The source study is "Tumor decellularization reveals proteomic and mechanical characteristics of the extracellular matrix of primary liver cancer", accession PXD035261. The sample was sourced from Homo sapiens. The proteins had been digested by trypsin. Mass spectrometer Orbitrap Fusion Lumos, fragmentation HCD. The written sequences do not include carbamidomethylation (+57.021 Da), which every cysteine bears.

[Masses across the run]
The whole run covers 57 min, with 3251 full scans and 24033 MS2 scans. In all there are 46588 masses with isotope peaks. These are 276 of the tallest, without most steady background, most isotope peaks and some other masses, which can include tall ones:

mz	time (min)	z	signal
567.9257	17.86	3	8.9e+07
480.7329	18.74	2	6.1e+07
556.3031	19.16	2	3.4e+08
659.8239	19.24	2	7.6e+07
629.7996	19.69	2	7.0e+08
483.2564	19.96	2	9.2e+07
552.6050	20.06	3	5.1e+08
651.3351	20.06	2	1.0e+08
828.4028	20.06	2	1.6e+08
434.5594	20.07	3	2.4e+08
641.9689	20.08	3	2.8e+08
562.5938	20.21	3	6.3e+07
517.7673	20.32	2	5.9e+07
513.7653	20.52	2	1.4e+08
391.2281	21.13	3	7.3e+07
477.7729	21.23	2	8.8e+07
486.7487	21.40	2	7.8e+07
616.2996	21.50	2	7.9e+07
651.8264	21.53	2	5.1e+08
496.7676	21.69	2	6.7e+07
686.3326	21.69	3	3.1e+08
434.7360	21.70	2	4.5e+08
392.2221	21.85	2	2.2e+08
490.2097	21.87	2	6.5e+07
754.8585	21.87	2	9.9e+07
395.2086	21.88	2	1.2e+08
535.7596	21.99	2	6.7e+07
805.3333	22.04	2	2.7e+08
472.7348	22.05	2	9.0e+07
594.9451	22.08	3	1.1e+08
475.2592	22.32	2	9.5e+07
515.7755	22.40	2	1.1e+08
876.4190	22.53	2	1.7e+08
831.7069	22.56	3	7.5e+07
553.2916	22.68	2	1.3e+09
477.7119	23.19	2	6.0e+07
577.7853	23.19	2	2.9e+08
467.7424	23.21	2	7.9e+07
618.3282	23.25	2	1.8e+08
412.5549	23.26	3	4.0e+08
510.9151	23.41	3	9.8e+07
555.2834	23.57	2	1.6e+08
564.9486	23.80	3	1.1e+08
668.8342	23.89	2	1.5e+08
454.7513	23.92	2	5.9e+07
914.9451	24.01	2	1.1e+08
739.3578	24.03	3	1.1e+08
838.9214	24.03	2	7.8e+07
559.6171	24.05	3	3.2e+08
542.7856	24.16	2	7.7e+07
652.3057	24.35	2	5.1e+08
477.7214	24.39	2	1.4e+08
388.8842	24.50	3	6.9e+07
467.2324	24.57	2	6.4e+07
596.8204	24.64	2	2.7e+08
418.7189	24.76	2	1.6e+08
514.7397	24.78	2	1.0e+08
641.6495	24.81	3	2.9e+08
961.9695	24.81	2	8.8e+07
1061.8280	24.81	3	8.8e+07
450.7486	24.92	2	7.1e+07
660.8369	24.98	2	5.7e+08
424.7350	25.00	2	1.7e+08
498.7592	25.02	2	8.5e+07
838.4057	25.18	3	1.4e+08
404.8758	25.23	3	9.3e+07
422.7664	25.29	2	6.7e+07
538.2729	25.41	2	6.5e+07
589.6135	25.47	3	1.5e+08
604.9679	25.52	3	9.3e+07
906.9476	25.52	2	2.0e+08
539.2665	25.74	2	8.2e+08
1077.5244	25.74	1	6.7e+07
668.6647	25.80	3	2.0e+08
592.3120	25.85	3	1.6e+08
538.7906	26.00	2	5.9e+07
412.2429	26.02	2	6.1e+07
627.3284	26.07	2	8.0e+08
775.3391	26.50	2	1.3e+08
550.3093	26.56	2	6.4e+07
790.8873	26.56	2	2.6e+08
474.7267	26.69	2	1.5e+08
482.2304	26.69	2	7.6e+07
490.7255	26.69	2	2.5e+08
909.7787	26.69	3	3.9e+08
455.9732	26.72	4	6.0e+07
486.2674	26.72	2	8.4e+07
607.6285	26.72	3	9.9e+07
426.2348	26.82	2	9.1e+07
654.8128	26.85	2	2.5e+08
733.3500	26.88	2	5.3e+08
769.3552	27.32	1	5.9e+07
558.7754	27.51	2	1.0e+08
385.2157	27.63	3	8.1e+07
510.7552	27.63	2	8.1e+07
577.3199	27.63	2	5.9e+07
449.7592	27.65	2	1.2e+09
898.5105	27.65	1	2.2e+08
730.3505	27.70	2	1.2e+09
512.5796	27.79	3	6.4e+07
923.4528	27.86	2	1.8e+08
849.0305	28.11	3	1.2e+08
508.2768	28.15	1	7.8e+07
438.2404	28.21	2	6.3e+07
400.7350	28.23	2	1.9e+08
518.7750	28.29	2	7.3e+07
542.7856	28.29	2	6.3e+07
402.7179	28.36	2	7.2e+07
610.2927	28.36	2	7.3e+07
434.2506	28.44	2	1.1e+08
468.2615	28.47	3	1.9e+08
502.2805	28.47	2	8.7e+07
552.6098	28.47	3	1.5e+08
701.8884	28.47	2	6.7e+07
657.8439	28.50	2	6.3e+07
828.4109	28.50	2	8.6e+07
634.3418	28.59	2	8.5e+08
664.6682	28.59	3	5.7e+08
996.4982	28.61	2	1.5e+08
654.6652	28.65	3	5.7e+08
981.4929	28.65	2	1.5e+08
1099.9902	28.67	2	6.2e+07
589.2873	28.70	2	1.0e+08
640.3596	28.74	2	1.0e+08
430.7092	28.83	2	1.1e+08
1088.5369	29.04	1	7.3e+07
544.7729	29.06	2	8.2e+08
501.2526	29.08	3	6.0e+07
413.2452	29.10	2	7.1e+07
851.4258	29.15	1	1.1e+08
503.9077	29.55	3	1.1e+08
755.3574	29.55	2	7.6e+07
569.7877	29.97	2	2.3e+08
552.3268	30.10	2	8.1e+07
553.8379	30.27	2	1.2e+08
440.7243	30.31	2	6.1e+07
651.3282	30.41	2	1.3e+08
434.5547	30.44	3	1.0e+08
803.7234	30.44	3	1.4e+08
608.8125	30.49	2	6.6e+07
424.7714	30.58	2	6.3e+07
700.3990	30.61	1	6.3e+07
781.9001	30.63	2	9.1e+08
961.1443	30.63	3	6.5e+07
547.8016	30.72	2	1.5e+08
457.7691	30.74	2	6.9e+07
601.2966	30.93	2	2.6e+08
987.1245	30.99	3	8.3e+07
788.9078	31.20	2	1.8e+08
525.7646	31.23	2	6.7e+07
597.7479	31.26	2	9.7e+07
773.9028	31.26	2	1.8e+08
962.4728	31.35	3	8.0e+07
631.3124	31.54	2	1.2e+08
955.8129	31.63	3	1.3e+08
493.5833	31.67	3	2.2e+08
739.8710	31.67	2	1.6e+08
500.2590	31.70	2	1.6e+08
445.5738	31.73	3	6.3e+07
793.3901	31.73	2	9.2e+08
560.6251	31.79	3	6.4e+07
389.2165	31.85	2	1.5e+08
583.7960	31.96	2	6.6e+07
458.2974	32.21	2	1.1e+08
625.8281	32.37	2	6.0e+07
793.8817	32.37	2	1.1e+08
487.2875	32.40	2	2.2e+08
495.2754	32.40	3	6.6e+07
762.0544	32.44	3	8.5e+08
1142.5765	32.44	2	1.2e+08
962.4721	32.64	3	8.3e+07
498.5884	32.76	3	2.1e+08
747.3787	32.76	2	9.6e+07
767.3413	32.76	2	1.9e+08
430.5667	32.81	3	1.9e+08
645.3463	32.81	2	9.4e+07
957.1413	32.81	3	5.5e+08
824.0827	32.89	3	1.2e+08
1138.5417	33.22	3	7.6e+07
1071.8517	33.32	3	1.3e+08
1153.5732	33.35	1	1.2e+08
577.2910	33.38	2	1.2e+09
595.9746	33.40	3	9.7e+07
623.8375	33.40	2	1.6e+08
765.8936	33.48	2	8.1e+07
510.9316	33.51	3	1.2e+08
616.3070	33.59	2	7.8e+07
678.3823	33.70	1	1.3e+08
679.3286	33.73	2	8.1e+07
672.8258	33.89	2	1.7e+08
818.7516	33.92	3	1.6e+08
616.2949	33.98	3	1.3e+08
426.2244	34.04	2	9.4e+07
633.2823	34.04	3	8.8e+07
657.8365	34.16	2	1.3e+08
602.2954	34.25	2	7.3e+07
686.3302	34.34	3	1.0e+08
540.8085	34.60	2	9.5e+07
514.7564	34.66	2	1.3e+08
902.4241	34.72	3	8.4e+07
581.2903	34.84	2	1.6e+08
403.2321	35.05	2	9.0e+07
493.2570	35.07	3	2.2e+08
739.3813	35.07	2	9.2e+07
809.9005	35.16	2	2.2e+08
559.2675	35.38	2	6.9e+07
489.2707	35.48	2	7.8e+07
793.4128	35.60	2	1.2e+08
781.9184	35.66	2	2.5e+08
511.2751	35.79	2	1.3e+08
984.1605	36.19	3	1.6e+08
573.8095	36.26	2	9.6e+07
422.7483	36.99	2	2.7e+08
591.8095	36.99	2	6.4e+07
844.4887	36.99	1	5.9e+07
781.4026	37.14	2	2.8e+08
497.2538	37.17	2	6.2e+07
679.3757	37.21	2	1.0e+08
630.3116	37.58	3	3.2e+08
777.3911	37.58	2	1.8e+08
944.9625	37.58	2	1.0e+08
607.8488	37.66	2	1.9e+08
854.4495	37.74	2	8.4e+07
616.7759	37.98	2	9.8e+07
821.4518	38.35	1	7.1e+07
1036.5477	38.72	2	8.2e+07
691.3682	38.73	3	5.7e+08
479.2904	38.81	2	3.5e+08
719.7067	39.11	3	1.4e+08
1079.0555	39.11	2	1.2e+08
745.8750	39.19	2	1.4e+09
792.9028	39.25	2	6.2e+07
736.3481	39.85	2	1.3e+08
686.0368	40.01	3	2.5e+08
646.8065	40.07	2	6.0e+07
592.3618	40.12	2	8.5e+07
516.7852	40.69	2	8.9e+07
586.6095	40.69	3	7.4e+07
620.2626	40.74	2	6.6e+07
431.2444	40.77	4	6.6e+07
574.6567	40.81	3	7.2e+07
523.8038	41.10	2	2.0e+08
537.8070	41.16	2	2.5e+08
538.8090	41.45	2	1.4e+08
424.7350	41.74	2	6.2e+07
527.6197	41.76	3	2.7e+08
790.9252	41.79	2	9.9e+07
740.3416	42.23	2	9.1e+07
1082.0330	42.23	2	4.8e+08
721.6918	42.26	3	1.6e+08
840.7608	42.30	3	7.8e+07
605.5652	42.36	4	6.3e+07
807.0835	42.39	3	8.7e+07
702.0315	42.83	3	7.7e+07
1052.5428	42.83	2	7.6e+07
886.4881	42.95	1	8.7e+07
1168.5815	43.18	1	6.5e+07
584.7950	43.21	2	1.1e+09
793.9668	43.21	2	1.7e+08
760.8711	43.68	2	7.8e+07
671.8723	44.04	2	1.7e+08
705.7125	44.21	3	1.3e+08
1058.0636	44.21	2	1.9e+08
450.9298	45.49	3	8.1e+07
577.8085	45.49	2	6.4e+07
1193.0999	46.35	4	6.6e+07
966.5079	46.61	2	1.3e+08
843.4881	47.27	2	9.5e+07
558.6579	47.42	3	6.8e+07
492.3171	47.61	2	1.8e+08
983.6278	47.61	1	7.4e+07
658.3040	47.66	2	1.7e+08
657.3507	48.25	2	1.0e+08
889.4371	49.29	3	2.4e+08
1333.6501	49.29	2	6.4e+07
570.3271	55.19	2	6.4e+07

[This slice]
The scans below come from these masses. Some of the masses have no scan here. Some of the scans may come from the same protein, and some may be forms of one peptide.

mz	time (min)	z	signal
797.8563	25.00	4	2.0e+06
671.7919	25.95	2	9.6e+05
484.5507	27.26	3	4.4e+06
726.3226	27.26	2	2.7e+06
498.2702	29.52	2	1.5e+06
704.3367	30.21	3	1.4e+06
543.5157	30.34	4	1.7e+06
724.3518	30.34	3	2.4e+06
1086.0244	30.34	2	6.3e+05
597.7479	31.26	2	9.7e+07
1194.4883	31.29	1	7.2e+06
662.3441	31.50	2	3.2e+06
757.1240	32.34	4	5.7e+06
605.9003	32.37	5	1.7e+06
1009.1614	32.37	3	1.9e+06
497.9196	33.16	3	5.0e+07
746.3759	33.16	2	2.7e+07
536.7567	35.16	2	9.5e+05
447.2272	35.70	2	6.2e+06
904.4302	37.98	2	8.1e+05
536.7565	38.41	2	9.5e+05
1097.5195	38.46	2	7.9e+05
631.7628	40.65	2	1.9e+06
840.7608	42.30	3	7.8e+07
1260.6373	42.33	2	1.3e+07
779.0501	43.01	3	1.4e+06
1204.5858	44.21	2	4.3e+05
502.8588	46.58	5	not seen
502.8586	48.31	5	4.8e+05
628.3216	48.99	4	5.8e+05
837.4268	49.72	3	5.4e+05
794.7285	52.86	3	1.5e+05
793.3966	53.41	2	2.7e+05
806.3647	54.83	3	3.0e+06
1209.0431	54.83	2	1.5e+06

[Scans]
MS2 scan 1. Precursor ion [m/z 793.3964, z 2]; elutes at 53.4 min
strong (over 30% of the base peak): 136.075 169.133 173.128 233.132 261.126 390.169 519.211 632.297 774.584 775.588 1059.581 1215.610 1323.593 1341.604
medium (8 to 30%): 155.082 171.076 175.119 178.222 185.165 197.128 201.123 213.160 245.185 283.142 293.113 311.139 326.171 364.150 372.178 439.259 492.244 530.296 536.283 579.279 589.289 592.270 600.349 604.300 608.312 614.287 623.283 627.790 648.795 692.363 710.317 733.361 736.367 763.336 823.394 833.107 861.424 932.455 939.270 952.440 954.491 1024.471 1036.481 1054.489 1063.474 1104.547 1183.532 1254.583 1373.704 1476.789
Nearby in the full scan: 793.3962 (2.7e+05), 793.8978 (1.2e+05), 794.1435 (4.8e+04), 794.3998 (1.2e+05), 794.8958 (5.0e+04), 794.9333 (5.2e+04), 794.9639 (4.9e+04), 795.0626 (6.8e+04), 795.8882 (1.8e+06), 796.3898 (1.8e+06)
Putative IDs: {"M[+15.9949]LEEIMKYEASIL": "high"}
Source protein: Fibrinogen gamma chain (FGG, P02679)
Fragment ions: 136.08 [Imm-Y]; 173.13 [internal-SI-CO]; 197.13 [b2-CH4SO]; 201.12 [internal-SI]; 233.13 [a2]; 245.19 [y2]; 261.13 [b2]; 293.11 [internal-YE]; 326.17 [b3-CH4SO]; 364.15 [internal-YEA]; 372.18 [internal-LEE]; 390.17 [b3]; 492.24 [internal-KYEA]; 519.21 [b4]; 592.27 [b9++]; 604.30 [a5]; 614.29 [b5-H2O]; 627.79 [b10++]; 632.30 [b5]; 763.34 [b6]; 954.49 [y8]; 1036.48 [b8-H2O]; 1054.49 [b8]; 1183.53 [b9]; 1254.58 [b10]; 1323.59 [b11-H2O]; 1341.60 [b11]

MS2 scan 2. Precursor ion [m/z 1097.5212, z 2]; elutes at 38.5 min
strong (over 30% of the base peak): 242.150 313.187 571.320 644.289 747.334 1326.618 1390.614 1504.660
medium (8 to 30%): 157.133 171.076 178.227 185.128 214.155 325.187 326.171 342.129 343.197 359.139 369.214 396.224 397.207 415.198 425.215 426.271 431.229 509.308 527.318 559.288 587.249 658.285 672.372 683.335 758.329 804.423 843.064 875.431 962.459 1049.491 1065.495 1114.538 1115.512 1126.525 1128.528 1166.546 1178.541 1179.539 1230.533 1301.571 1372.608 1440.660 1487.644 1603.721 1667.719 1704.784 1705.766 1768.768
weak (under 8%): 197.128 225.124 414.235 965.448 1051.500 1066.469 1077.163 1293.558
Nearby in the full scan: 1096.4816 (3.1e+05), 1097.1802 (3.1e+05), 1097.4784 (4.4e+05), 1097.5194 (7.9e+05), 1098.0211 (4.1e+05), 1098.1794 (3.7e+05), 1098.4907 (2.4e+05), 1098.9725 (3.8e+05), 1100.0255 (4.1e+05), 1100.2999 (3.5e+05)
Putative IDs: {"AIQLTYNPDESSKPNM[+15.9949]IDAA": "medium", "AIQLTYNPDESSKP[+15.9949]NMIDAA": "very low"}
Source protein: Fibrinogen gamma chain (FGG, P02679)
Fragment ions, assuming the first: 157.13 [a2]; 185.13 [b2]; 214.16 [internal-IQ-CO]; 242.15 [internal-IQ]; 313.19 [b3]; 325.19 [internal-QLT-H2O]; 342.13 [internal-PDE]; 343.20 [internal-QLT]; 359.14 [internal-PNM[+15.9949]]; 426.27 [b4]; 509.31 [b5-H2O]; 527.32 [b5]; 587.25 [internal-PNM[+15.9949]ID]; 644.29 [internal-PDESSK]; 658.29 [internal-PNM[+15.9949]IDA]; 672.37 [b6-H2O]; 683.34 [y7-CH4SO]; 747.33 [y7]; 804.42 [b7]; 875.43 [y8]; 962.46 [y9]; 1049.49 [y10]; 1114.54 [y11-CH4SO]; 1128.53 [b10-NH3]; 1178.54 [y11]; 1179.54 [y11 M+1]; 1293.56 [y12]; 1326.62 [y13-CH4SO]; 1372.61 [y13-H2O]; 1390.61 [y13]; 1440.66 [y14-CH4SO]; 1504.66 [y14]; 1603.72 [y15-CH4SO]; 1667.72 [y15]; 1768.77 [y16]

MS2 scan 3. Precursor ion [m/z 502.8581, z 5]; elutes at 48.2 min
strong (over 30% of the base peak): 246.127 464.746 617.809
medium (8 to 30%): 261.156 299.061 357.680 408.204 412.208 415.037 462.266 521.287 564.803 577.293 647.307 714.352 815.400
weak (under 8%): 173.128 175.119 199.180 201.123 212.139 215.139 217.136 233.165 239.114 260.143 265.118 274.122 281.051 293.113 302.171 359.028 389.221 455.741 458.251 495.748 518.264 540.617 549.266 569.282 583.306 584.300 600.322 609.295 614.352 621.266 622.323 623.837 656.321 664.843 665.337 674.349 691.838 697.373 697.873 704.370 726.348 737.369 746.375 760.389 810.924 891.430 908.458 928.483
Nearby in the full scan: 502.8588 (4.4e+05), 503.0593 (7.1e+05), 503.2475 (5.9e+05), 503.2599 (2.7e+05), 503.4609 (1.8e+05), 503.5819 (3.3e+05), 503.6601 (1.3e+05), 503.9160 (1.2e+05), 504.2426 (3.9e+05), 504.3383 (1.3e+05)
Putative IDs: {"KM[+15.9949]LEEIMKYEASILTHDSSIR": "high"}
Source protein: Fibrinogen gamma chain (FGG, P02679)
Fragment ions: 173.13 [internal-SI-CO]; 175.12 [y1]; 201.12 [internal-SI]; 212.14 [b2-CH4SO]; 215.14 [internal-LT]; 239.11 [internal-TH]; 260.14 [internal-MK]; 265.12 [internal-YE-CO]; 293.11 [internal-YE]; 357.68 [y6++]; 389.22 [b3]; 408.20 [y7++]; 455.74 [y8-H2O++]; 462.27 [y4]; 464.75 [y8++]; 518.26 [b4]; 521.29 [y9++]; 540.62 [y14+++]; 564.80 [y10++]; 577.29 [y5]; 583.31 [b5-CH4SO]; 584.30 [y15+++]; 600.32 [y11++]; 647.31 [b5]; 656.32 [b10++]; 664.84 [y12++]; 691.84 [b11++]; 714.35 [y6]; 726.35 [b12-H2O++]; 737.37 [y13-H2O++]; 746.38 [y13++]; 760.39 [b6]; 815.40 [y7]; 891.43 [b7]; 928.48 [y8]

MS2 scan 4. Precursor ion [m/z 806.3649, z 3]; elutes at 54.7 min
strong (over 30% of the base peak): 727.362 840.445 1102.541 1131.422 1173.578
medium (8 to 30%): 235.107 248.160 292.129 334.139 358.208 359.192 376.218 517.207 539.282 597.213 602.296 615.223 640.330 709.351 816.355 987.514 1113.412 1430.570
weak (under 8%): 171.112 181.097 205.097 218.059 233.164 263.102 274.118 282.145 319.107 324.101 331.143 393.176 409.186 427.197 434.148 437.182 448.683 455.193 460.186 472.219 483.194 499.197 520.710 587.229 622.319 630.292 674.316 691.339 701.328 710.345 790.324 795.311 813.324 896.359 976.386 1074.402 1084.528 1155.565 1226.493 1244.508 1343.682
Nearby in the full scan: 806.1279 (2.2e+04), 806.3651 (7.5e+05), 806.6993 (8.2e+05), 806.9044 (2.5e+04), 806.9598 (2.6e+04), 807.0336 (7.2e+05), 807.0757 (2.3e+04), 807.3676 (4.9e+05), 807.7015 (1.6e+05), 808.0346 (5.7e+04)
Putative IDs: {"FGSYCPTTCGIADFLSTYQTK": "high"}
Source protein: Fibrinogen gamma chain (FGG, P02679)
Fragment ions: 171.11 [internal-GI]; 205.10 [b2]; 218.06 [internal-CG]; 235.11 [internal-DF-CO]; 248.16 [y2]; 263.10 [internal-DF]; 274.12 [b3-H2O]; 292.13 [b3]; 319.11 [internal-TCG]; 324.10 [internal-YC]; 331.14 [internal-CGI]; 334.14 [internal-ADF]; 358.21 [y3-H2O]; 359.19 [y3-NH3]; 376.22 [y3]; 393.18 [internal-TYQ]; 427.20 [a4]; 437.18 [b4-H2O]; 455.19 [b4]; 460.19 [internal-CPTT]; 517.21 [internal-PTTCG]; 539.28 [y4]; 587.23 [a5]; 597.21 [b5-H2O]; 615.22 [b5]; 622.32 [y5-H2O]; 630.29 [internal-PTTCGI]; 640.33 [y5]; 709.35 [y6-H2O]; 727.36 [y6]; 795.31 [b7-H2O]; 813.32 [b7]; 840.45 [y7]; 896.36 [b8-H2O]; 987.51 [y8]; 1074.40 [b9]; 1084.53 [y9-H2O]; 1102.54 [y9]; 1113.41 [b10-H2O]; 1131.42 [b10]; 1155.57 [y10-H2O]; 1173.58 [y10]; 1226.49 [b11-H2O]; 1244.51 [b11]; 1343.68 [y12]; 1430.57 [b13]

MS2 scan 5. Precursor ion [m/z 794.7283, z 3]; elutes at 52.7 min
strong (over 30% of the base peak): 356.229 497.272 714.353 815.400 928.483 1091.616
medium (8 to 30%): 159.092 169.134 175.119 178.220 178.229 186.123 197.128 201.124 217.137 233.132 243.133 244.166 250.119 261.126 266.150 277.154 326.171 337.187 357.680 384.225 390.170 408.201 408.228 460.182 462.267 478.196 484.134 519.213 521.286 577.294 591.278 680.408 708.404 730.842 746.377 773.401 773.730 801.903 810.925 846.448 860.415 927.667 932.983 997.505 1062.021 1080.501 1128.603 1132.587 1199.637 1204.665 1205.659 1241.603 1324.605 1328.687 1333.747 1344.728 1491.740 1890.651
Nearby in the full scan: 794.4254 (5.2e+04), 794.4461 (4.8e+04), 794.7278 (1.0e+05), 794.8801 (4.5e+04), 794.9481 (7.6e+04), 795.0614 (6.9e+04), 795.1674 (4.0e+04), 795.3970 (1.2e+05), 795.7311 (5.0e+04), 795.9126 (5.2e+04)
Relative to scan 3, the neutral mass is about 128.09 Da lighter. Shared peaks include scan 3's y5, y6, y6++, y7, y7++, y8, y9++ and y13++. Shifted by that mass: that scan's b3 to 261.13 (b2 here), b4 to 390.17 (b3 here), b5 to 519.21 (b4 here).
Putative IDs: {"M[+15.9949]LEEIMKYEASILTHDSSIR": "high"}
Source protein: Fibrinogen gamma chain (FGG, P02679)
Fragment ions: 175.12 [y1]; 197.13 [b2-CH4SO]; 233.13 [a2]; 261.13 [b2]; 326.17 [b3-CH4SO]; 357.68 [y6++]; 390.17 [b3]; 408.20 [y7++]; 462.27 [y4]; 519.21 [b4]; 521.29 [y9++]; 577.29 [y5]; 714.35 [y6]; 746.38 [y13++]; 801.90 [y14-NH3++]; 815.40 [y7]; 928.48 [y8]; 1128.60 [y10]; 1199.64 [y11]; 1328.69 [y12]; 1491.74 [y13]

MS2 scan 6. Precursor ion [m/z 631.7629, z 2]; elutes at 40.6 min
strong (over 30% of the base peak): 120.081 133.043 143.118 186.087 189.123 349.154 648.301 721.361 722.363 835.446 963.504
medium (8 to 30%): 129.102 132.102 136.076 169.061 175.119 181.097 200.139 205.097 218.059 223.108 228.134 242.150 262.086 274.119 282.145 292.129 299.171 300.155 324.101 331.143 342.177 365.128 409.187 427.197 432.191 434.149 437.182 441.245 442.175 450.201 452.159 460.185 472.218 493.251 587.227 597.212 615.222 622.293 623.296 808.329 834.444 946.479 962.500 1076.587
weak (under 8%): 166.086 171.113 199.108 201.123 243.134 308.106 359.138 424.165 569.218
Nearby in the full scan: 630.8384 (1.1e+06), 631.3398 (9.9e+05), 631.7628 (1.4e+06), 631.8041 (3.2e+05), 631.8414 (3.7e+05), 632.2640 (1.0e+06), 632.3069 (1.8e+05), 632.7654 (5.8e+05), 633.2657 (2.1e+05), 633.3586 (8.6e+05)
Relative to scan 4, this peptide measures about 1154.56 Da lighter. The peaks in common include that scan's b2, b3 and b5. Shifted by that mass: scan 4's y12 to 189.12 (y2 here).
Putative IDs: {"FGSYCPTTCGI": "high"}
Source protein: Fibrinogen gamma chain (FGG, P02679)
Fragment ions: 120.08 [Imm-F]; 132.10 [y1]; 133.04 [Imm-C(cam)]; 136.08 [Imm-Y]; 171.11 [y2-H2O]; 189.12 [y2]; 205.10 [b2]; 274.12 [b3-H2O]; 282.15 [internal-PTT-H2O]; 292.13 [b3]; 300.16 [internal-PTT]; 331.14 [y3-H2O]; 349.15 [y3]; 359.14 [internal-CPT]; 432.19 [y4-H2O]; 437.18 [b4-H2O]; 450.20 [y4]; 460.19 [internal-CPTT]; 587.23 [a5]; 597.21 [b5-H2O]; 615.22 [b5]; 648.30 [y6]; 808.33 [y7]

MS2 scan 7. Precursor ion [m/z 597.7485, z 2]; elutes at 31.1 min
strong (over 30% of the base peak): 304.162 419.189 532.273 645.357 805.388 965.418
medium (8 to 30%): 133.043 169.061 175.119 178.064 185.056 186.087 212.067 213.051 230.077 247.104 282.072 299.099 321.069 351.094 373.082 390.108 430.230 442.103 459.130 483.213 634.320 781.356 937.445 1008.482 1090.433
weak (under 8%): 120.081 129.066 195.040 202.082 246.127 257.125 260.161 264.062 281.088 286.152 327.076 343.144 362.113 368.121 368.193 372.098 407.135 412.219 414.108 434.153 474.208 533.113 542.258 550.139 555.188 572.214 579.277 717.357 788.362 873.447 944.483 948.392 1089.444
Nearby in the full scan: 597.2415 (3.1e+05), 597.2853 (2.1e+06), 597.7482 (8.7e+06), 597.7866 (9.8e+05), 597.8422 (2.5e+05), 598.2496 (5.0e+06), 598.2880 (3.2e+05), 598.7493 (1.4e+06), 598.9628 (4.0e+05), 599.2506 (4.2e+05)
Putative IDs: {"DNCCILDER": "high"}
Source protein: Fibrinogen gamma chain (FGG, P02679)
Fragment ions: 133.04 [Imm-C(cam)]; 175.12 [y1]; 202.08 [a2]; 212.07 [b2-H2O]; 213.05 [b2-NH3]; 230.08 [b2]; 286.15 [y2-H2O]; 304.16 [y2]; 321.07 [internal-CC]; 362.11 [a3]; 372.10 [b3-H2O]; 373.08 [b3-NH3]; 390.11 [b3]; 419.19 [y3]; 434.15 [internal-CCI]; 474.21 [y7-H2O++]; 483.21 [y7++]; 532.27 [y4]; 533.11 [b4-NH3]; 550.14 [b4]; 645.36 [y5]; 788.36 [y6-NH3]; 805.39 [y6]; 948.39 [y7-NH3]; 965.42 [y7]

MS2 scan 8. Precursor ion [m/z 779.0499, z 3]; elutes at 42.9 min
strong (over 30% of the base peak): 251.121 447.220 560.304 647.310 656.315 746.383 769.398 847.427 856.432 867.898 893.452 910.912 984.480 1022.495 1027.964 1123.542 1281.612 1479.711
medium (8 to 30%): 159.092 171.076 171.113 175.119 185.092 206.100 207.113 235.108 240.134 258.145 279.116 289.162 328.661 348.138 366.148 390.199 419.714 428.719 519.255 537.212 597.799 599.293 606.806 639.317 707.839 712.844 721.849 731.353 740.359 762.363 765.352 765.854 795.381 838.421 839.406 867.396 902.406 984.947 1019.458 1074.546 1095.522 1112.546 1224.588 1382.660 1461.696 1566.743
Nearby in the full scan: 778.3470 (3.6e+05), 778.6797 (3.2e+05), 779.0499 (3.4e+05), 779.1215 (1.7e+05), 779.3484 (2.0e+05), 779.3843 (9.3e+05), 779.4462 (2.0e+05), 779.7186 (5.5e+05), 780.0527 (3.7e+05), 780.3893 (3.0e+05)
Putative IDs: {"KEGFGHLSPTGTTEFWLGNEK": "high"}
Source protein: Fibrinogen gamma chain (FGG, P02679)
Fragment ions: 159.09 [Imm-W]; 171.11 [internal-LG]; 185.09 [internal-SP]; 240.13 [b2-H2O]; 258.15 [b2]; 328.66 [b6++]; 390.20 [y3]; 419.71 [b8-H2O++]; 428.72 [b8++]; 447.22 [y4]; 519.26 [b5]; 560.30 [y5]; 597.80 [b12-H2O++]; 606.81 [b12++]; 656.32 [b6]; 712.84 [b14-H2O++]; 721.85 [b14++]; 731.35 [y13-H2O++]; 740.36 [y13++]; 746.38 [y6]; 769.40 [b7]; 795.38 [b15++]; 838.42 [b8-H2O]; 839.41 [b8-NH3]; 856.43 [b8]; 893.45 [y7]; 1022.50 [y8]; 1123.54 [y9]; 1224.59 [y10]; 1281.61 [y11]; 1382.66 [y12]; 1461.70 [y13-H2O]; 1479.71 [y13]; 1566.74 [y14]

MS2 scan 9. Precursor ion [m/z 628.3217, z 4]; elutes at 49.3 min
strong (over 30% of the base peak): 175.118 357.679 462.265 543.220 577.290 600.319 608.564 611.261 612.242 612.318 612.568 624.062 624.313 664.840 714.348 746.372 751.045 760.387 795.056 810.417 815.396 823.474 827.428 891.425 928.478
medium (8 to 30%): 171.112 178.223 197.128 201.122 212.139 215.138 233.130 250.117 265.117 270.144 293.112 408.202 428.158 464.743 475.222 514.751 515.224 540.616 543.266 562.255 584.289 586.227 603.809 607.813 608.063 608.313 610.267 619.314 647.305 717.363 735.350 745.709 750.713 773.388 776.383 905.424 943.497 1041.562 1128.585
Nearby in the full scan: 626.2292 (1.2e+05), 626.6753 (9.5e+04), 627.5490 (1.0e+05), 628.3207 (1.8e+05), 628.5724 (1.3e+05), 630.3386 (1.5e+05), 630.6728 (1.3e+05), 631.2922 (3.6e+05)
The same neutral mass as scan 3, in a different charge state. Shared peaks include scan 3's y7++, y8, y8++, y11++, y12++, y13++, y14+++ and y15+++.
Putative IDs: {"KM[+15.9949]LEEIMKYEASILTHDSSIR": "high"}
Source protein: Fibrinogen gamma chain (FGG, P02679)
Fragment ions: 175.12 [y1]; 197.13 [internal-LT-H2O]; 201.12 [internal-SI]; 212.14 [b2-CH4SO]; 215.14 [internal-LT]; 265.12 [internal-YE-CO]; 293.11 [internal-YE]; 357.68 [y6++]; 408.20 [y7++]; 462.27 [y4]; 464.74 [y8++]; 540.62 [y14+++]; 577.29 [y5]; 584.29 [y15+++]; 600.32 [y11++]; 612.32 [parent-CH4SO++++]; 612.57 [parent-CH4SO++++ M+1]; 624.06 [parent-NH3++++]; 624.31 [parent-NH3++++ M+1]; 647.31 [b5]; 664.84 [y12++]; 714.35 [y6]; 735.35 [b12++]; 745.71 [y19+++]; 746.37 [y13++]; 760.39 [b6]; 810.42 [y14++]; 815.40 [y7]; 827.43 [b7-CH4SO]; 891.43 [b7]; 928.48 [y8]; 1041.56 [y9]; 1128.59 [y10]

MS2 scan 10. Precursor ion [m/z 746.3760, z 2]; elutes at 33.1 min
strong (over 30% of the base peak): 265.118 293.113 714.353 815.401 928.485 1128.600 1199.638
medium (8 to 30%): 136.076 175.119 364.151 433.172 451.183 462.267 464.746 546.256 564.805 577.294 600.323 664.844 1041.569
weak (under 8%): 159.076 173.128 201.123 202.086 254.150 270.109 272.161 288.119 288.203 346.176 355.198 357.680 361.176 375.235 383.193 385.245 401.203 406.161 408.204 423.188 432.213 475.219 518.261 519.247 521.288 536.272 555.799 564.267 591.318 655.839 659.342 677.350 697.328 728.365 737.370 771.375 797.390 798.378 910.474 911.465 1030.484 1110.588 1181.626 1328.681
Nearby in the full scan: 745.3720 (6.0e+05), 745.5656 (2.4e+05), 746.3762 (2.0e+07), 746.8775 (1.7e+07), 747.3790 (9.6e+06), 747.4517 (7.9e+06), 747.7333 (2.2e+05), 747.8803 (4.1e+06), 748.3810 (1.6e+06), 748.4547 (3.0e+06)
Against scan 5, the neutral mass is about 890.43 Da lighter. The peaks in common include that scan's y6++, y7, y7++, y8, y9++, y10, y11 and y12.
Putative IDs: {"YEASILTHDSSIR": "high"}
Source protein: Fibrinogen gamma chain (FGG, P02679)
Fragment ions: 136.08 [Imm-Y]; 159.08 [internal-AS]; 173.13 [internal-SI-CO]; 175.12 [y1]; 201.12 [internal-SI]; 254.15 [internal-ASI-H2O]; 265.12 [a2]; 270.11 [internal-EAS-H2O]; 272.16 [internal-ASI]; 288.12 [internal-EAS]; 288.20 [y2]; 293.11 [b2]; 357.68 [y6++]; 364.15 [b3]; 375.24 [y3]; 385.25 [internal-ASIL]; 401.20 [internal-EASI]; 408.20 [y7++]; 423.19 [a4]; 433.17 [b4-H2O]; 451.18 [b4]; 462.27 [y4]; 464.75 [y8++]; 521.29 [y9++]; 536.27 [a5]; 546.26 [b5-H2O]; 555.80 [y10-H2O++]; 564.27 [b5]; 564.81 [y10++]; 577.29 [y5]; 591.32 [y11-H2O++]; 600.32 [y11++]; 655.84 [y12-H2O++]; 659.34 [b6-H2O]; 664.84 [y12++]; 677.35 [b6]; 697.33 [y6-NH3]; 714.35 [y6]; 737.37 [parent-H2O++]; 797.39 [y7-H2O]; 798.38 [y7-NH3]; 815.40 [y7]; 910.47 [y8-H2O]; 911.47 [y8-NH3]; 928.49 [y8]; 1030.48 [b9]; 1041.57 [y9]; 1110.59 [y10-H2O]; 1128.60 [y10]; 1181.63 [y11-H2O]; 1199.64 [y11]; 1328.68 [y12]

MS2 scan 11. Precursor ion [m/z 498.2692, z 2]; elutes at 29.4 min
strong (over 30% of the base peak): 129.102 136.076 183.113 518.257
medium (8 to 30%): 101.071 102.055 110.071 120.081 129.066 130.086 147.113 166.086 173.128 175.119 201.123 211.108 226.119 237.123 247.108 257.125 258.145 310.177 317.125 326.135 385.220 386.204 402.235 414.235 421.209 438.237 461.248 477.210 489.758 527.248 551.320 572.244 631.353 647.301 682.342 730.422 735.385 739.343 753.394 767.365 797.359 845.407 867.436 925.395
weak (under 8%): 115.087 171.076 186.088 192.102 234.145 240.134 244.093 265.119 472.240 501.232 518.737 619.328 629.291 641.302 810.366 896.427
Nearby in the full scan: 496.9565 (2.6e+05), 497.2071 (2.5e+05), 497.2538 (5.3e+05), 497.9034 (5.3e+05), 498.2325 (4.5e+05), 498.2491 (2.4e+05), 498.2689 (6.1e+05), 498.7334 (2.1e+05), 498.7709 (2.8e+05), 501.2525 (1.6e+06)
Putative IDs: {"KNW[+15.9949]IQYK": "fairly high"}
Source protein: Fibrinogen gamma chain (FGG, P02679)
Fragment ions: 101.07 [Imm-Q]; 129.10 [y1-H2O]; 130.09 [y1-NH3]; 136.08 [Imm-Y]; 147.11 [y1]; 226.12 [b2-NH3]; 310.18 [y2]; 421.21 [y3-NH3]; 438.24 [y3]; 489.76 [parent-NH3++]; 551.32 [y4]; 753.39 [y5]; 867.44 [y6]

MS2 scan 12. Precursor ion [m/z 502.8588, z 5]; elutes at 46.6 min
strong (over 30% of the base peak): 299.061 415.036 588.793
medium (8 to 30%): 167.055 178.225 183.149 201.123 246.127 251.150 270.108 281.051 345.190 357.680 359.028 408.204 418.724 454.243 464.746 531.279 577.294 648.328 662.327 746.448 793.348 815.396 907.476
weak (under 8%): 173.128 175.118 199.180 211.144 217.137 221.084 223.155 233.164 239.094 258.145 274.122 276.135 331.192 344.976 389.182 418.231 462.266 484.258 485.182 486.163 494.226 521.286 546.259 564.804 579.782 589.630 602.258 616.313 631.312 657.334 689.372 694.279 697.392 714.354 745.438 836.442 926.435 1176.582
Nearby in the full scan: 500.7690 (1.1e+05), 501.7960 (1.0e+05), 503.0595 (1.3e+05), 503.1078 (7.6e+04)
The same neutral mass as scan 9, at another charge, but 3 min earlier. A modification may sit on another residue here, which would move the fragments between the two sites. Shared peaks include scan 9's y1, y4, y5, y6, y6++, y7, y7++ and y8++.
Putative IDs: {"KMLEEIM[+15.9949]KYEASILTHDSSIR": "fairly high", "KM[+15.9949]LEEIMKYEASILTHDSSIR": "very low"}
Source protein: Fibrinogen gamma chain (FGG, P02679)
Fragment ions, assuming the first: 175.12 [y1]; 357.68 [y6++]; 408.20 [y7++]; 462.27 [y4]; 464.75 [y8++]; 484.26 [b4-H2O]; 521.29 [y9++]; 564.80 [y10++]; 577.29 [y5]; 589.63 [y15+++]; 631.31 [b5]; 714.35 [y6]; 815.40 [y7]

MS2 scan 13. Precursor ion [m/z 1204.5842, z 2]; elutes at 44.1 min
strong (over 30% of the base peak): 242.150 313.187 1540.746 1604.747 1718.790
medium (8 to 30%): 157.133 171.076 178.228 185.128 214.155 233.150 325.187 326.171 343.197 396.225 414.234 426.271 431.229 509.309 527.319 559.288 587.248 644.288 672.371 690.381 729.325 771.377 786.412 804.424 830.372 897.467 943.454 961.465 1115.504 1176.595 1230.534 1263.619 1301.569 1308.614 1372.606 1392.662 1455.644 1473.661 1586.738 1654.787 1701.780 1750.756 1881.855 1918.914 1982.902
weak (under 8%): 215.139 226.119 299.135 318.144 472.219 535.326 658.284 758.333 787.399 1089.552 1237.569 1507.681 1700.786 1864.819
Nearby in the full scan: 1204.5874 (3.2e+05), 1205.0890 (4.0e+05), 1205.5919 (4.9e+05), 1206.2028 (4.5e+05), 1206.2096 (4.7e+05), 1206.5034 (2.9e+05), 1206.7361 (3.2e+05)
Putative IDs: {"AIQLTYNPDESSKPNM[+15.9949]IDAATL": "medium", "AIQLTYNPDESSKP[+15.9949]NMIDAATL": "very low"}
Source protein: Fibrinogen gamma chain (FGG, P02679)
Fragment ions, assuming the first: 157.13 [a2]; 185.13 [b2]; 214.16 [internal-IQ-CO]; 215.14 [y2-H2O]; 233.15 [y2]; 242.15 [internal-IQ]; 313.19 [b3]; 325.19 [internal-QLT-H2O]; 343.20 [internal-QLT]; 426.27 [b4]; 472.22 [internal-PNM[+15.9949]I]; 509.31 [b5-H2O]; 527.32 [b5]; 587.25 [internal-PNM[+15.9949]ID]; 644.29 [internal-PDESSK]; 658.28 [internal-PNM[+15.9949]IDA]; 672.37 [b6-H2O]; 690.38 [b6]; 786.41 [b7-H2O]; 787.40 [b7-NH3]; 804.42 [b7]; 897.47 [y9-CH4SO]; 943.45 [y9-H2O]; 961.47 [y9]; 1089.55 [y10]; 1176.60 [y11]; 1263.62 [y12]; 1392.66 [y13]; 1507.68 [y14]; 1540.75 [y15-CH4SO]; 1586.74 [y15-H2O]; 1604.75 [y15]; 1654.79 [y16-CH4SO]; 1700.79 [y16-H2O]; 1701.78 [y16-H2O M+1]; 1718.79 [y16]; 1864.82 [y17-NH3]; 1881.86 [y17]; 1918.91 [b17]; 1982.90 [y18]

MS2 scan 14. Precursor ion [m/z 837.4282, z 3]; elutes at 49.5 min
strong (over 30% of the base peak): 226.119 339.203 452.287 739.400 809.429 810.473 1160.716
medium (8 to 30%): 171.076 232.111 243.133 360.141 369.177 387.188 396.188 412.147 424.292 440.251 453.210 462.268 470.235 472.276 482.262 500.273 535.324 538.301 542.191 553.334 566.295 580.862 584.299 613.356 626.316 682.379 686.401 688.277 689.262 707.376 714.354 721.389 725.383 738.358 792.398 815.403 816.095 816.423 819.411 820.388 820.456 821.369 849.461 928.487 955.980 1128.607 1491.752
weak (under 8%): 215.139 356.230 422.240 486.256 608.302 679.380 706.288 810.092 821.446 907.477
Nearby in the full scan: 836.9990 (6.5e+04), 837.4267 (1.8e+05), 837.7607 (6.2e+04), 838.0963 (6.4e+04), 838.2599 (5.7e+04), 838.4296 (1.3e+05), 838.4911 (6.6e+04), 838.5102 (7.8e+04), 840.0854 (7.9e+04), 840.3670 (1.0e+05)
Same neutral mass as scan 9, at another charge and at about the same time. A modification may sit on another residue here, which would move the fragments between the two sites. Recurring here: that scan's y4, y6, y7, y8 and y10.
Putative IDs: {"KMLEEIM[+15.9949]KYEASILTHDSSIR": "low", "KM[+15.9949]LEEIMKYEASILTHDSSIR": "very low"}
Source protein: Fibrinogen gamma chain (FGG, P02679)
Fragment ions, assuming the first: 462.27 [y4]; 714.35 [y6]; 815.40 [y7]; 816.10 [parent-CH4SO+++]; 816.42 [parent-CH4SO+++ M+1]; 928.49 [y8]; 1128.61 [y10]; 1491.75 [y13]

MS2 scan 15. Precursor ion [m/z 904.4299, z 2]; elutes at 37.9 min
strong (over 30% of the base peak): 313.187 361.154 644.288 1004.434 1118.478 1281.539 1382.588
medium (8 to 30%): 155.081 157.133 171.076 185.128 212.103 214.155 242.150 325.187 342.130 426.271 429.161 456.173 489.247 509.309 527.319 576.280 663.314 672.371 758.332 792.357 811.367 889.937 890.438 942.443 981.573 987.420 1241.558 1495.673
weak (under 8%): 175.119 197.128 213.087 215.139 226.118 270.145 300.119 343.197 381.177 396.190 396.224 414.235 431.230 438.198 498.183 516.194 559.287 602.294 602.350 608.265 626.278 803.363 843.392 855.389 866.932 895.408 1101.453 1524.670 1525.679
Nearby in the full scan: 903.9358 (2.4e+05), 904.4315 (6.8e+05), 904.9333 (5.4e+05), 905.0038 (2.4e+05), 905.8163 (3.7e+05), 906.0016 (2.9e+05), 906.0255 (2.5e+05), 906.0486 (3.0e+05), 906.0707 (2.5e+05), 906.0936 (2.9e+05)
Putative IDs: {"AIQLTYNPDESSKPNM": "high"}
Source protein: Fibrinogen gamma chain (FGG, P02679)
Fragment ions: 157.13 [a2]; 185.13 [b2]; 197.13 [internal-LT-H2O]; 212.10 [internal-NP]; 213.09 [internal-PD]; 214.16 [internal-IQ-CO]; 215.14 [internal-LT]; 242.15 [internal-IQ]; 313.19 [b3]; 325.19 [internal-QLT-H2O]; 342.13 [internal-PDE]; 343.20 [internal-QLT]; 361.15 [y3]; 426.27 [b4]; 429.16 [internal-PDES]; 456.17 [internal-NPDE]; 489.25 [y4]; 509.31 [b5-H2O]; 516.19 [internal-PDESS]; 527.32 [b5]; 576.28 [y5]; 644.29 [internal-PDESSK]; 663.31 [y6]; 672.37 [b6-H2O]; 792.36 [y7]; 803.36 [y14-H2O++]; 1004.43 [y9]; 1101.45 [y10-NH3]; 1118.48 [y10]; 1281.54 [y11]; 1382.59 [y12]; 1495.67 [y13]

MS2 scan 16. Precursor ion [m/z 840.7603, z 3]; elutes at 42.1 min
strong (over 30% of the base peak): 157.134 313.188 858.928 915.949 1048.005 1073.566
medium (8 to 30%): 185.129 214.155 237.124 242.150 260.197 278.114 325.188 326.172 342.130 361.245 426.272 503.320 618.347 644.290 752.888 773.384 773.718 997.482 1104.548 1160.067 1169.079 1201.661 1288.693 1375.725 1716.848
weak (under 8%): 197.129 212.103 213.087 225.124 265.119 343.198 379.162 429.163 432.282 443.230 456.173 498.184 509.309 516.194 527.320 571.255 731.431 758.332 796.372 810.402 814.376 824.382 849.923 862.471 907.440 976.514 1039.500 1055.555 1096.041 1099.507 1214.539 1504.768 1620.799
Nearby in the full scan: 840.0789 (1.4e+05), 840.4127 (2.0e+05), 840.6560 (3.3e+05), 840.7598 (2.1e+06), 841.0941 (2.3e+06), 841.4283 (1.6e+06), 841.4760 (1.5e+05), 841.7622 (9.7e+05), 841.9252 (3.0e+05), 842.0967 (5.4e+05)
Against scan 15, this peptide measures about 712.41 Da heavier. Recurring here: that scan's b2, b3, b4 and b5. Moved by the same mass: that scan's y3 to 1073.57 (y10 here), y4 to 1201.66 (y11 here), y5 to 1288.69 (y12 here), y6 to 1375.73 (y13 here), y7 to 1504.77 (y14 here).
Putative IDs: {"AIQLTYNPDESSKPNMIDAATLK": "high"}
Source protein: Fibrinogen gamma chain (FGG, P02679)
Fragment ions: 157.13 [a2]; 185.13 [b2]; 212.10 [internal-NP]; 213.09 [internal-PD]; 214.16 [internal-IQ-CO]; 237.12 [internal-TY-CO]; 242.15 [internal-IQ]; 260.20 [y2]; 265.12 [internal-TY]; 278.11 [internal-YN]; 313.19 [b3]; 325.19 [internal-QLT-H2O]; 342.13 [internal-PDE]; 343.20 [internal-QLT]; 361.25 [y3]; 379.16 [internal-TYN]; 426.27 [b4]; 429.16 [internal-PDES]; 432.28 [y4]; 456.17 [internal-NPDE]; 503.32 [y5]; 509.31 [b5-H2O]; 516.19 [internal-PDESS]; 527.32 [b5]; 571.26 [internal-PNMID]; 618.35 [y6]; 644.29 [internal-PDESSK]; 731.43 [y7]; 752.89 [y14++]; 810.40 [y15++]; 849.92 [y16-H2O++]; 858.93 [y16++]; 862.47 [y8]; 907.44 [y17-NH3++]; 915.95 [y17++]; 976.51 [y9]; 997.48 [y18++]; 1039.50 [y19-NH3++]; 1048.01 [y19++]; 1055.56 [y10-H2O]; 1073.57 [y10]; 1096.04 [y20-NH3++]; 1104.55 [y20++]; 1160.07 [y21-NH3++]; 1201.66 [y11]; 1288.69 [y12]; 1375.73 [y13]; 1504.77 [y14]; 1716.85 [y16]

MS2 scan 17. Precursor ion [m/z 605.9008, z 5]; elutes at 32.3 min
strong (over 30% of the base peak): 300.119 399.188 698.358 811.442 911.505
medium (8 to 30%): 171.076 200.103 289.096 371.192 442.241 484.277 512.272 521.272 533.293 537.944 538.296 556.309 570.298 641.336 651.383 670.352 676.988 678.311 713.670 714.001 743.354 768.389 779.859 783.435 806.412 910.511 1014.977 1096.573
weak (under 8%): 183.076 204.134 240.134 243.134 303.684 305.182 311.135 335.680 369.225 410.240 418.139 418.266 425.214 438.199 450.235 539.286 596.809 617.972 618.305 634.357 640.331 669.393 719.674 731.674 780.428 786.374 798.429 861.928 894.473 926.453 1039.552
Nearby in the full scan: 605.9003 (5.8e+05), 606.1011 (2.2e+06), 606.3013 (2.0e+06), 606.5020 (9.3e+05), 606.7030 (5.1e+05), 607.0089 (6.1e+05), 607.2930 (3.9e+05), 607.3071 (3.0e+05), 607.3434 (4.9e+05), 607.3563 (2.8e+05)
Putative IDs: {"EKVAQLEAQCQEPCKDTVQIHDITGK": "high"}
Source protein: Fibrinogen gamma chain (FGG, P02679)
Fragment ions: 204.13 [y2]; 240.13 [b2-H2O]; 305.18 [y3]; 335.68 [y6++]; 371.19 [internal-QLE]; 410.24 [b4-H2O]; 418.14 [internal-CQE]; 418.27 [y4]; 533.29 [y5]; 537.94 [y14+++]; 538.30 [b5-H2O]; 539.29 [b5-NH3]; 556.31 [b5]; 651.38 [b6-H2O]; 669.39 [b6]; 670.35 [y6]; 676.99 [y17+++]; 719.67 [y18+++]; 743.35 [y19+++]; 780.43 [b7-H2O]; 783.44 [y7]; 786.37 [y20+++]; 798.43 [b7]; 806.41 [y14++]; 861.93 [y15-H2O++]; 894.47 [y8-NH3]; 926.45 [y16-NH3++]; 1014.98 [y17++]

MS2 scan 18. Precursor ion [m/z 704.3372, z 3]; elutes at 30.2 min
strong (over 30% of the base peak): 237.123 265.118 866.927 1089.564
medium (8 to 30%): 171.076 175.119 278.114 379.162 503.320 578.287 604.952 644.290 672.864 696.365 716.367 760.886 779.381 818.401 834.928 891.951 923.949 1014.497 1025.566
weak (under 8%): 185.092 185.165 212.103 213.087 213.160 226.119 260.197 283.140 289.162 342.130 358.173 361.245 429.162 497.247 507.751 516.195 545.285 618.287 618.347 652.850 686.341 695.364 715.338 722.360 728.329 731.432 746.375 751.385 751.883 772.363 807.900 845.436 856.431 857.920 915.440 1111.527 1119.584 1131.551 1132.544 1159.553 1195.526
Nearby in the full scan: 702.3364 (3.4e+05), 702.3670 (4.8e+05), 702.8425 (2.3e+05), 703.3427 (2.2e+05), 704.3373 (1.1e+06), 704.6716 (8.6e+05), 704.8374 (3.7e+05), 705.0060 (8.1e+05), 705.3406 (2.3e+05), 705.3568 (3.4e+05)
Relative to scan 16, this peptide measures about 409.27 Da lighter. Recurring here: scan 16's y2, y3, y5, y6 and y7.
Putative IDs: {"TYNPDESSKPNM[+15.9949]IDAATLK": "medium", "TYNPDESSKP[+15.9949]NMIDAATLK": "very low"}
Source protein: Fibrinogen gamma chain (FGG, P02679)
Fragment ions, assuming the first: 185.09 [internal-PD-CO]; 212.10 [internal-NP]; 213.09 [internal-PD]; 237.12 [a2]; 260.20 [y2]; 265.12 [b2]; 278.11 [internal-YN]; 342.13 [internal-PDE]; 361.25 [y3]; 379.16 [b3]; 429.16 [internal-PDES]; 503.32 [y5]; 516.20 [internal-PDESS]; 545.29 [y10++]; 578.29 [y16+++]; 618.35 [y6]; 644.29 [internal-PDESSK]; 652.85 [y12++]; 696.37 [y13++]; 731.43 [y7]; 751.88 [y14-H2O++]; 760.89 [y14++]; 818.40 [y15++]; 834.93 [y16-CH4SO++]; 857.92 [y16-H2O++]; 866.93 [y16++]; 891.95 [y17-CH4SO++]; 915.44 [y17-NH3++]; 923.95 [y17++]; 1025.57 [y10-CH4SO]; 1089.56 [y10]

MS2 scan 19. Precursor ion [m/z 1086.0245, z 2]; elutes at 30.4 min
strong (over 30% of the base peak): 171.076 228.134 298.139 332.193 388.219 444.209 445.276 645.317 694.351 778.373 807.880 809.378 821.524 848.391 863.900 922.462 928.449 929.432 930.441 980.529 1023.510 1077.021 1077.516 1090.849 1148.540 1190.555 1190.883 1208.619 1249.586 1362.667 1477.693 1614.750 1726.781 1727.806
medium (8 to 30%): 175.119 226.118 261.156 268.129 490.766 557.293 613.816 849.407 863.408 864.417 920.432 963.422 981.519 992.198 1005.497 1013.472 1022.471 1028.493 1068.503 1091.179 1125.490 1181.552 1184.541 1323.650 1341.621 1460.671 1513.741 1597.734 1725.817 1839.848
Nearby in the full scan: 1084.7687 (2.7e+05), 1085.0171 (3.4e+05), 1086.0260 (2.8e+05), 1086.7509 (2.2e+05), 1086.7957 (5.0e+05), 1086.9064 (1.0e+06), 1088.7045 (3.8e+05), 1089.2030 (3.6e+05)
Putative IDs: {"DTVQIHDITGKDCQDIANK": "high"}
Source protein: Fibrinogen gamma chain (FGG, P02679)
Fragment ions: 228.13 [internal-VQ]; 261.16 [y2]; 298.14 [b3-H2O]; 332.19 [y3]; 444.21 [b4]; 445.28 [y4]; 557.29 [b5]; 694.35 [b6]; 807.88 [y14++]; 809.38 [b7]; 848.39 [y7]; 864.42 [y15++]; 920.43 [b16++]; 922.46 [b8]; 928.45 [y16++]; 963.42 [y8]; 1005.50 [b9-H2O]; 1023.51 [b9]; 1077.02 [parent-H2O++]; 1077.52 [parent-NH3++]; 1148.54 [y10]; 1208.62 [b11]; 1249.59 [y11]; 1323.65 [b12]; 1362.67 [y12]; 1460.67 [y13-NH3]; 1477.69 [y13]; 1597.73 [y14-NH3]; 1614.75 [y14]; 1726.78 [b15]; 1839.85 [b16]

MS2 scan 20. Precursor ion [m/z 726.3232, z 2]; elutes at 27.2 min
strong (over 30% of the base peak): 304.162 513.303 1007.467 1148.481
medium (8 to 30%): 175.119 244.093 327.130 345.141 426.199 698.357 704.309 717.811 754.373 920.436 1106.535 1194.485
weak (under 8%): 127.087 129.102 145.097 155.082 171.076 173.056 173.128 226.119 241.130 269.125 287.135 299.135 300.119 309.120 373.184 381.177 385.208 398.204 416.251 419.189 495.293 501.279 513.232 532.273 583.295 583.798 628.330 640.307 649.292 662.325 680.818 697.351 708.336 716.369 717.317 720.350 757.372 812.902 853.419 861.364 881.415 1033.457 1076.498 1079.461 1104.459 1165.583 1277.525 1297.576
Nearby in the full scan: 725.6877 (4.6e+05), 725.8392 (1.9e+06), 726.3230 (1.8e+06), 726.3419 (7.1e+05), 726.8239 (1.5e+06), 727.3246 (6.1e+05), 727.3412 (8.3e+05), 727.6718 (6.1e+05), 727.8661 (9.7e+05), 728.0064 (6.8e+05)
Against scan 7, the neutral mass is about 257.15 Da heavier. The peaks in common include scan 7's y1, y2, y3 and y4.
Putative IDs: {"TRDNCCILDER": "high"}
Source protein: Fibrinogen gamma chain (FGG, P02679)
Fragment ions: 175.12 [y1]; 241.13 [b2-NH3]; 287.14 [y2-NH3]; 304.16 [y2]; 373.18 [b3]; 419.19 [y3]; 532.27 [y4]; 628.33 [y5-NH3]; 717.32 [parent-H2O++]; 717.81 [parent-NH3++]; 1033.46 [b8]; 1079.46 [y8]; 1148.48 [b9]; 1194.49 [y9]; 1277.53 [b10]

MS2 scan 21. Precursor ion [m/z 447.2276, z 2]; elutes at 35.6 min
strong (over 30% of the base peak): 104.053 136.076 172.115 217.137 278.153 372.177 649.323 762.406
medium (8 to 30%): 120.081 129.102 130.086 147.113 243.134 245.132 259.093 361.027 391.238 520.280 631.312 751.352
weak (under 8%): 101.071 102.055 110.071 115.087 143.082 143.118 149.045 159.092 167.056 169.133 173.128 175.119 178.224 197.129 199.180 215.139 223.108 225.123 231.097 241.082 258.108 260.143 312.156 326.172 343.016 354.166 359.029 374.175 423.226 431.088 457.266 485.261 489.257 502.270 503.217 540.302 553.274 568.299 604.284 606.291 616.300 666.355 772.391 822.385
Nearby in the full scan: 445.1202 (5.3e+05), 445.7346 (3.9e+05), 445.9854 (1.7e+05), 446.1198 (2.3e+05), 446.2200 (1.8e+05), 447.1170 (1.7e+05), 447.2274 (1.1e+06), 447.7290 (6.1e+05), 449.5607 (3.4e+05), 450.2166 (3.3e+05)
Putative IDs: {"MLEEIMK": "high"}
Source protein: Fibrinogen gamma chain (FGG, P02679)
Fragment ions: 102.06 [Imm-E]; 104.05 [Imm-M]; 129.10 [y1-H2O]; 130.09 [y1-NH3]; 147.11 [y1]; 215.14 [internal-LE-CO]; 217.14 [a2]; 225.12 [internal-LE-H2O]; 231.10 [internal-EE-CO]; 241.08 [internal-EE-H2O]; 243.13 [internal-LE]; 245.13 [b2]; 259.09 [internal-EE]; 260.14 [y2-H2O]; 278.15 [y2]; 354.17 [internal-LEE-H2O]; 372.18 [internal-LEE]; 374.18 [b3]; 391.24 [y3]; 485.26 [internal-LEEI]; 502.27 [y4-H2O]; 503.22 [b4]; 520.28 [y4]; 616.30 [b5]; 631.31 [y5-H2O]; 649.32 [y5]; 762.41 [y6]

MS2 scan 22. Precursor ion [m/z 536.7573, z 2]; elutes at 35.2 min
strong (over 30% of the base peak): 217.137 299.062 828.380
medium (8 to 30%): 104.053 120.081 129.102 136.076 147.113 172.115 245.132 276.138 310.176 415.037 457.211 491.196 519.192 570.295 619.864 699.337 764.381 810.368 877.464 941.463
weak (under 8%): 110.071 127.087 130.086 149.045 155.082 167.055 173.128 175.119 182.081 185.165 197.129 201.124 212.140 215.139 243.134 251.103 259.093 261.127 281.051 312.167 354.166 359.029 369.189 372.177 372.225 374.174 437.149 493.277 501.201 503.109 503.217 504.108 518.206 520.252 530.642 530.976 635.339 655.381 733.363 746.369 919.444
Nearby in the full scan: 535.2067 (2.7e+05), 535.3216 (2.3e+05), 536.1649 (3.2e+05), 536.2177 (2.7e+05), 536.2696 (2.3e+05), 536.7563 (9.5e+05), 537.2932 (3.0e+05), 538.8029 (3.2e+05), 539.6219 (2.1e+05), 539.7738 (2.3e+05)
Compared with scan 21, the neutral mass is about 179.06 Da heavier. The peaks in common include that scan's b2, b3 and b4. Shifted by that mass: that scan's y2 to 457.21 (y3 here), y3 to 570.30 (y4 here), y4 to 699.34 (y5 here), y5 to 828.38 (y6 here), y6 to 941.46 (y7 here).
Putative IDs: {"MLEEIM[+15.9949]KY": "high"}
Source protein: Fibrinogen gamma chain (FGG, P02679)
Fragment ions: 104.05 [Imm-M]; 136.08 [Imm-Y]; 182.08 [y1]; 215.14 [internal-LE-CO]; 217.14 [a2]; 243.13 [internal-LE]; 245.13 [b2]; 259.09 [internal-EE]; 261.13 [internal-IM[+15.9949]]; 276.14 [internal-M[+15.9949]K]; 310.18 [y2]; 354.17 [internal-LEE-H2O]; 372.18 [internal-LEE]; 374.17 [b3]; 457.21 [y3]; 503.22 [b4]; 570.30 [y4]; 635.34 [y5-CH4SO]; 699.34 [y5]; 764.38 [y6-CH4SO]; 810.37 [y6-H2O]; 828.38 [y6]; 877.46 [y7-CH4SO]; 941.46 [y7]

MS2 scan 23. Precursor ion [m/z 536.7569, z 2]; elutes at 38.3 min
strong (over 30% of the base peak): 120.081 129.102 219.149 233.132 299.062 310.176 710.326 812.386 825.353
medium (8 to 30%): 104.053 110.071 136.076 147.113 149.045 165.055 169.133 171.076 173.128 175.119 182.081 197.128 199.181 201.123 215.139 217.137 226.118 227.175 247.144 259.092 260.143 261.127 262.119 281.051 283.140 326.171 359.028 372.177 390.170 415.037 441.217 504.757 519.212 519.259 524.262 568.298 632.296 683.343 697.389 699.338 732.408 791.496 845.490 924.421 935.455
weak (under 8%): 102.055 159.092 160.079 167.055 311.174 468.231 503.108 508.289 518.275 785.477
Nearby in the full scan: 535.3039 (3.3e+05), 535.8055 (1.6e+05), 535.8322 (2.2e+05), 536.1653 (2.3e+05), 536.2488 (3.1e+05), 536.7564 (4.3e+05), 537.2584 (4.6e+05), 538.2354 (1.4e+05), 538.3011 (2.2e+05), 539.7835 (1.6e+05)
Against scan 1, this peptide measures about 513.28 Da lighter. The peaks in common include that scan's b2, b3, b4 and b5. Shifted by that mass: that scan's y8 to 441.22 (y3 here).
Putative IDs: {"M[+15.9949]LEEIMKY": "high"}
Source protein: Fibrinogen gamma chain (FGG, P02679)
Fragment ions: 102.06 [Imm-E]; 104.05 [Imm-M]; 136.08 [Imm-Y]; 182.08 [y1]; 197.13 [b2-CH4SO]; 233.13 [a2]; 261.13 [b2]; 310.18 [y2]; 326.17 [b3-CH4SO]; 372.18 [internal-LEE]; 390.17 [b3]; 441.22 [y3]; 504.76 [parent-CH4SO++]; 519.21 [b4]; 568.30 [b5-CH4SO]; 632.30 [b5]; 683.34 [y5]; 699.34 [b6-CH4SO]; 812.39 [y6]

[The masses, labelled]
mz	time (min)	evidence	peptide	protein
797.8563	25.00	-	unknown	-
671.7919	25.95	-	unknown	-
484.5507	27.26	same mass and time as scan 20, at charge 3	TRDNCCILDER	FGG
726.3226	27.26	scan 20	TRDNCCILDER	FGG
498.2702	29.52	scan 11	KNW[+15.9949]IQYK	FGG
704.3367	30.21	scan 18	TYNPDESSKPNM[+15.9949]IDAATLK (site uncertain)	FGG
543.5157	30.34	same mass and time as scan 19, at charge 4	DTVQIHDITGKDCQDIANK	FGG
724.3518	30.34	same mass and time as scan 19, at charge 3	DTVQIHDITGKDCQDIANK	FGG
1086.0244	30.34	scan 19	DTVQIHDITGKDCQDIANK	FGG
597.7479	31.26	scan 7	DNCCILDER	FGG
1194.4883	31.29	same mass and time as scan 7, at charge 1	DNCCILDER	FGG
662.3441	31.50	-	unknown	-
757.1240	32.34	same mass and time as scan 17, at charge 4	EKVAQLEAQCQEPCKDTVQIHDITGK	FGG
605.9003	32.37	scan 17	EKVAQLEAQCQEPCKDTVQIHDITGK	FGG
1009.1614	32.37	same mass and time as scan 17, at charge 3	EKVAQLEAQCQEPCKDTVQIHDITGK	FGG
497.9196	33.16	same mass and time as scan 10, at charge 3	YEASILTHDSSIR	FGG
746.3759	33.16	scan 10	YEASILTHDSSIR	FGG
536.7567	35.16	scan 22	MLEEIM[+15.9949]KY	FGG
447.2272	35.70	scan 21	MLEEIMK	FGG
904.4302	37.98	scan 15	AIQLTYNPDESSKPNM	FGG
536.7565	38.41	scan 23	M[+15.9949]LEEIMKY	FGG
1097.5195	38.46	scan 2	AIQLTYNPDESSKPNM[+15.9949]IDAA (site uncertain)	FGG
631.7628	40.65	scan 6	FGSYCPTTCGI	FGG
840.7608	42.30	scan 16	AIQLTYNPDESSKPNMIDAATLK	FGG
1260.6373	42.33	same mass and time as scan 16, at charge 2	AIQLTYNPDESSKPNMIDAATLK	FGG
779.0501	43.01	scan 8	KEGFGHLSPTGTTEFWLGNEK	FGG
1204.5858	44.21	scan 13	AIQLTYNPDESSKPNM[+15.9949]IDAATL (site uncertain)	FGG
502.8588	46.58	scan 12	KMLEEIM[+15.9949]KYEASILTHDSSIR (site uncertain)	FGG
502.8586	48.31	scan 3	KM[+15.9949]LEEIMKYEASILTHDSSIR	FGG
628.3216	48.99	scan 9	KM[+15.9949]LEEIMKYEASILTHDSSIR	FGG
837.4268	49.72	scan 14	KMLEEIM[+15.9949]KYEASILTHDSSIR (site uncertain)	FGG
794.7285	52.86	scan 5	M[+15.9949]LEEIMKYEASILTHDSSIR	FGG
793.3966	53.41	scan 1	M[+15.9949]LEEIMKYEASIL	FGG
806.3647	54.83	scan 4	FGSYCPTTCGIADFLSTYQTK	FGG
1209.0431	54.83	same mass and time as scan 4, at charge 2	FGSYCPTTCGIADFLSTYQTK	FGG

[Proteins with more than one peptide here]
- Scans 1, 2, 3, 4, 5, 6, 7, 8, 9, 10, 11, 12, 13, 14, 15, 16, 17, 18, 19, 20, 21, 22 and 23: 19 peptides of Fibrinogen gamma chain (FGG, P02679). These scans cover residues 30-61, 89-111, 114-134, 152-185 and 232-258 of its 453 residues.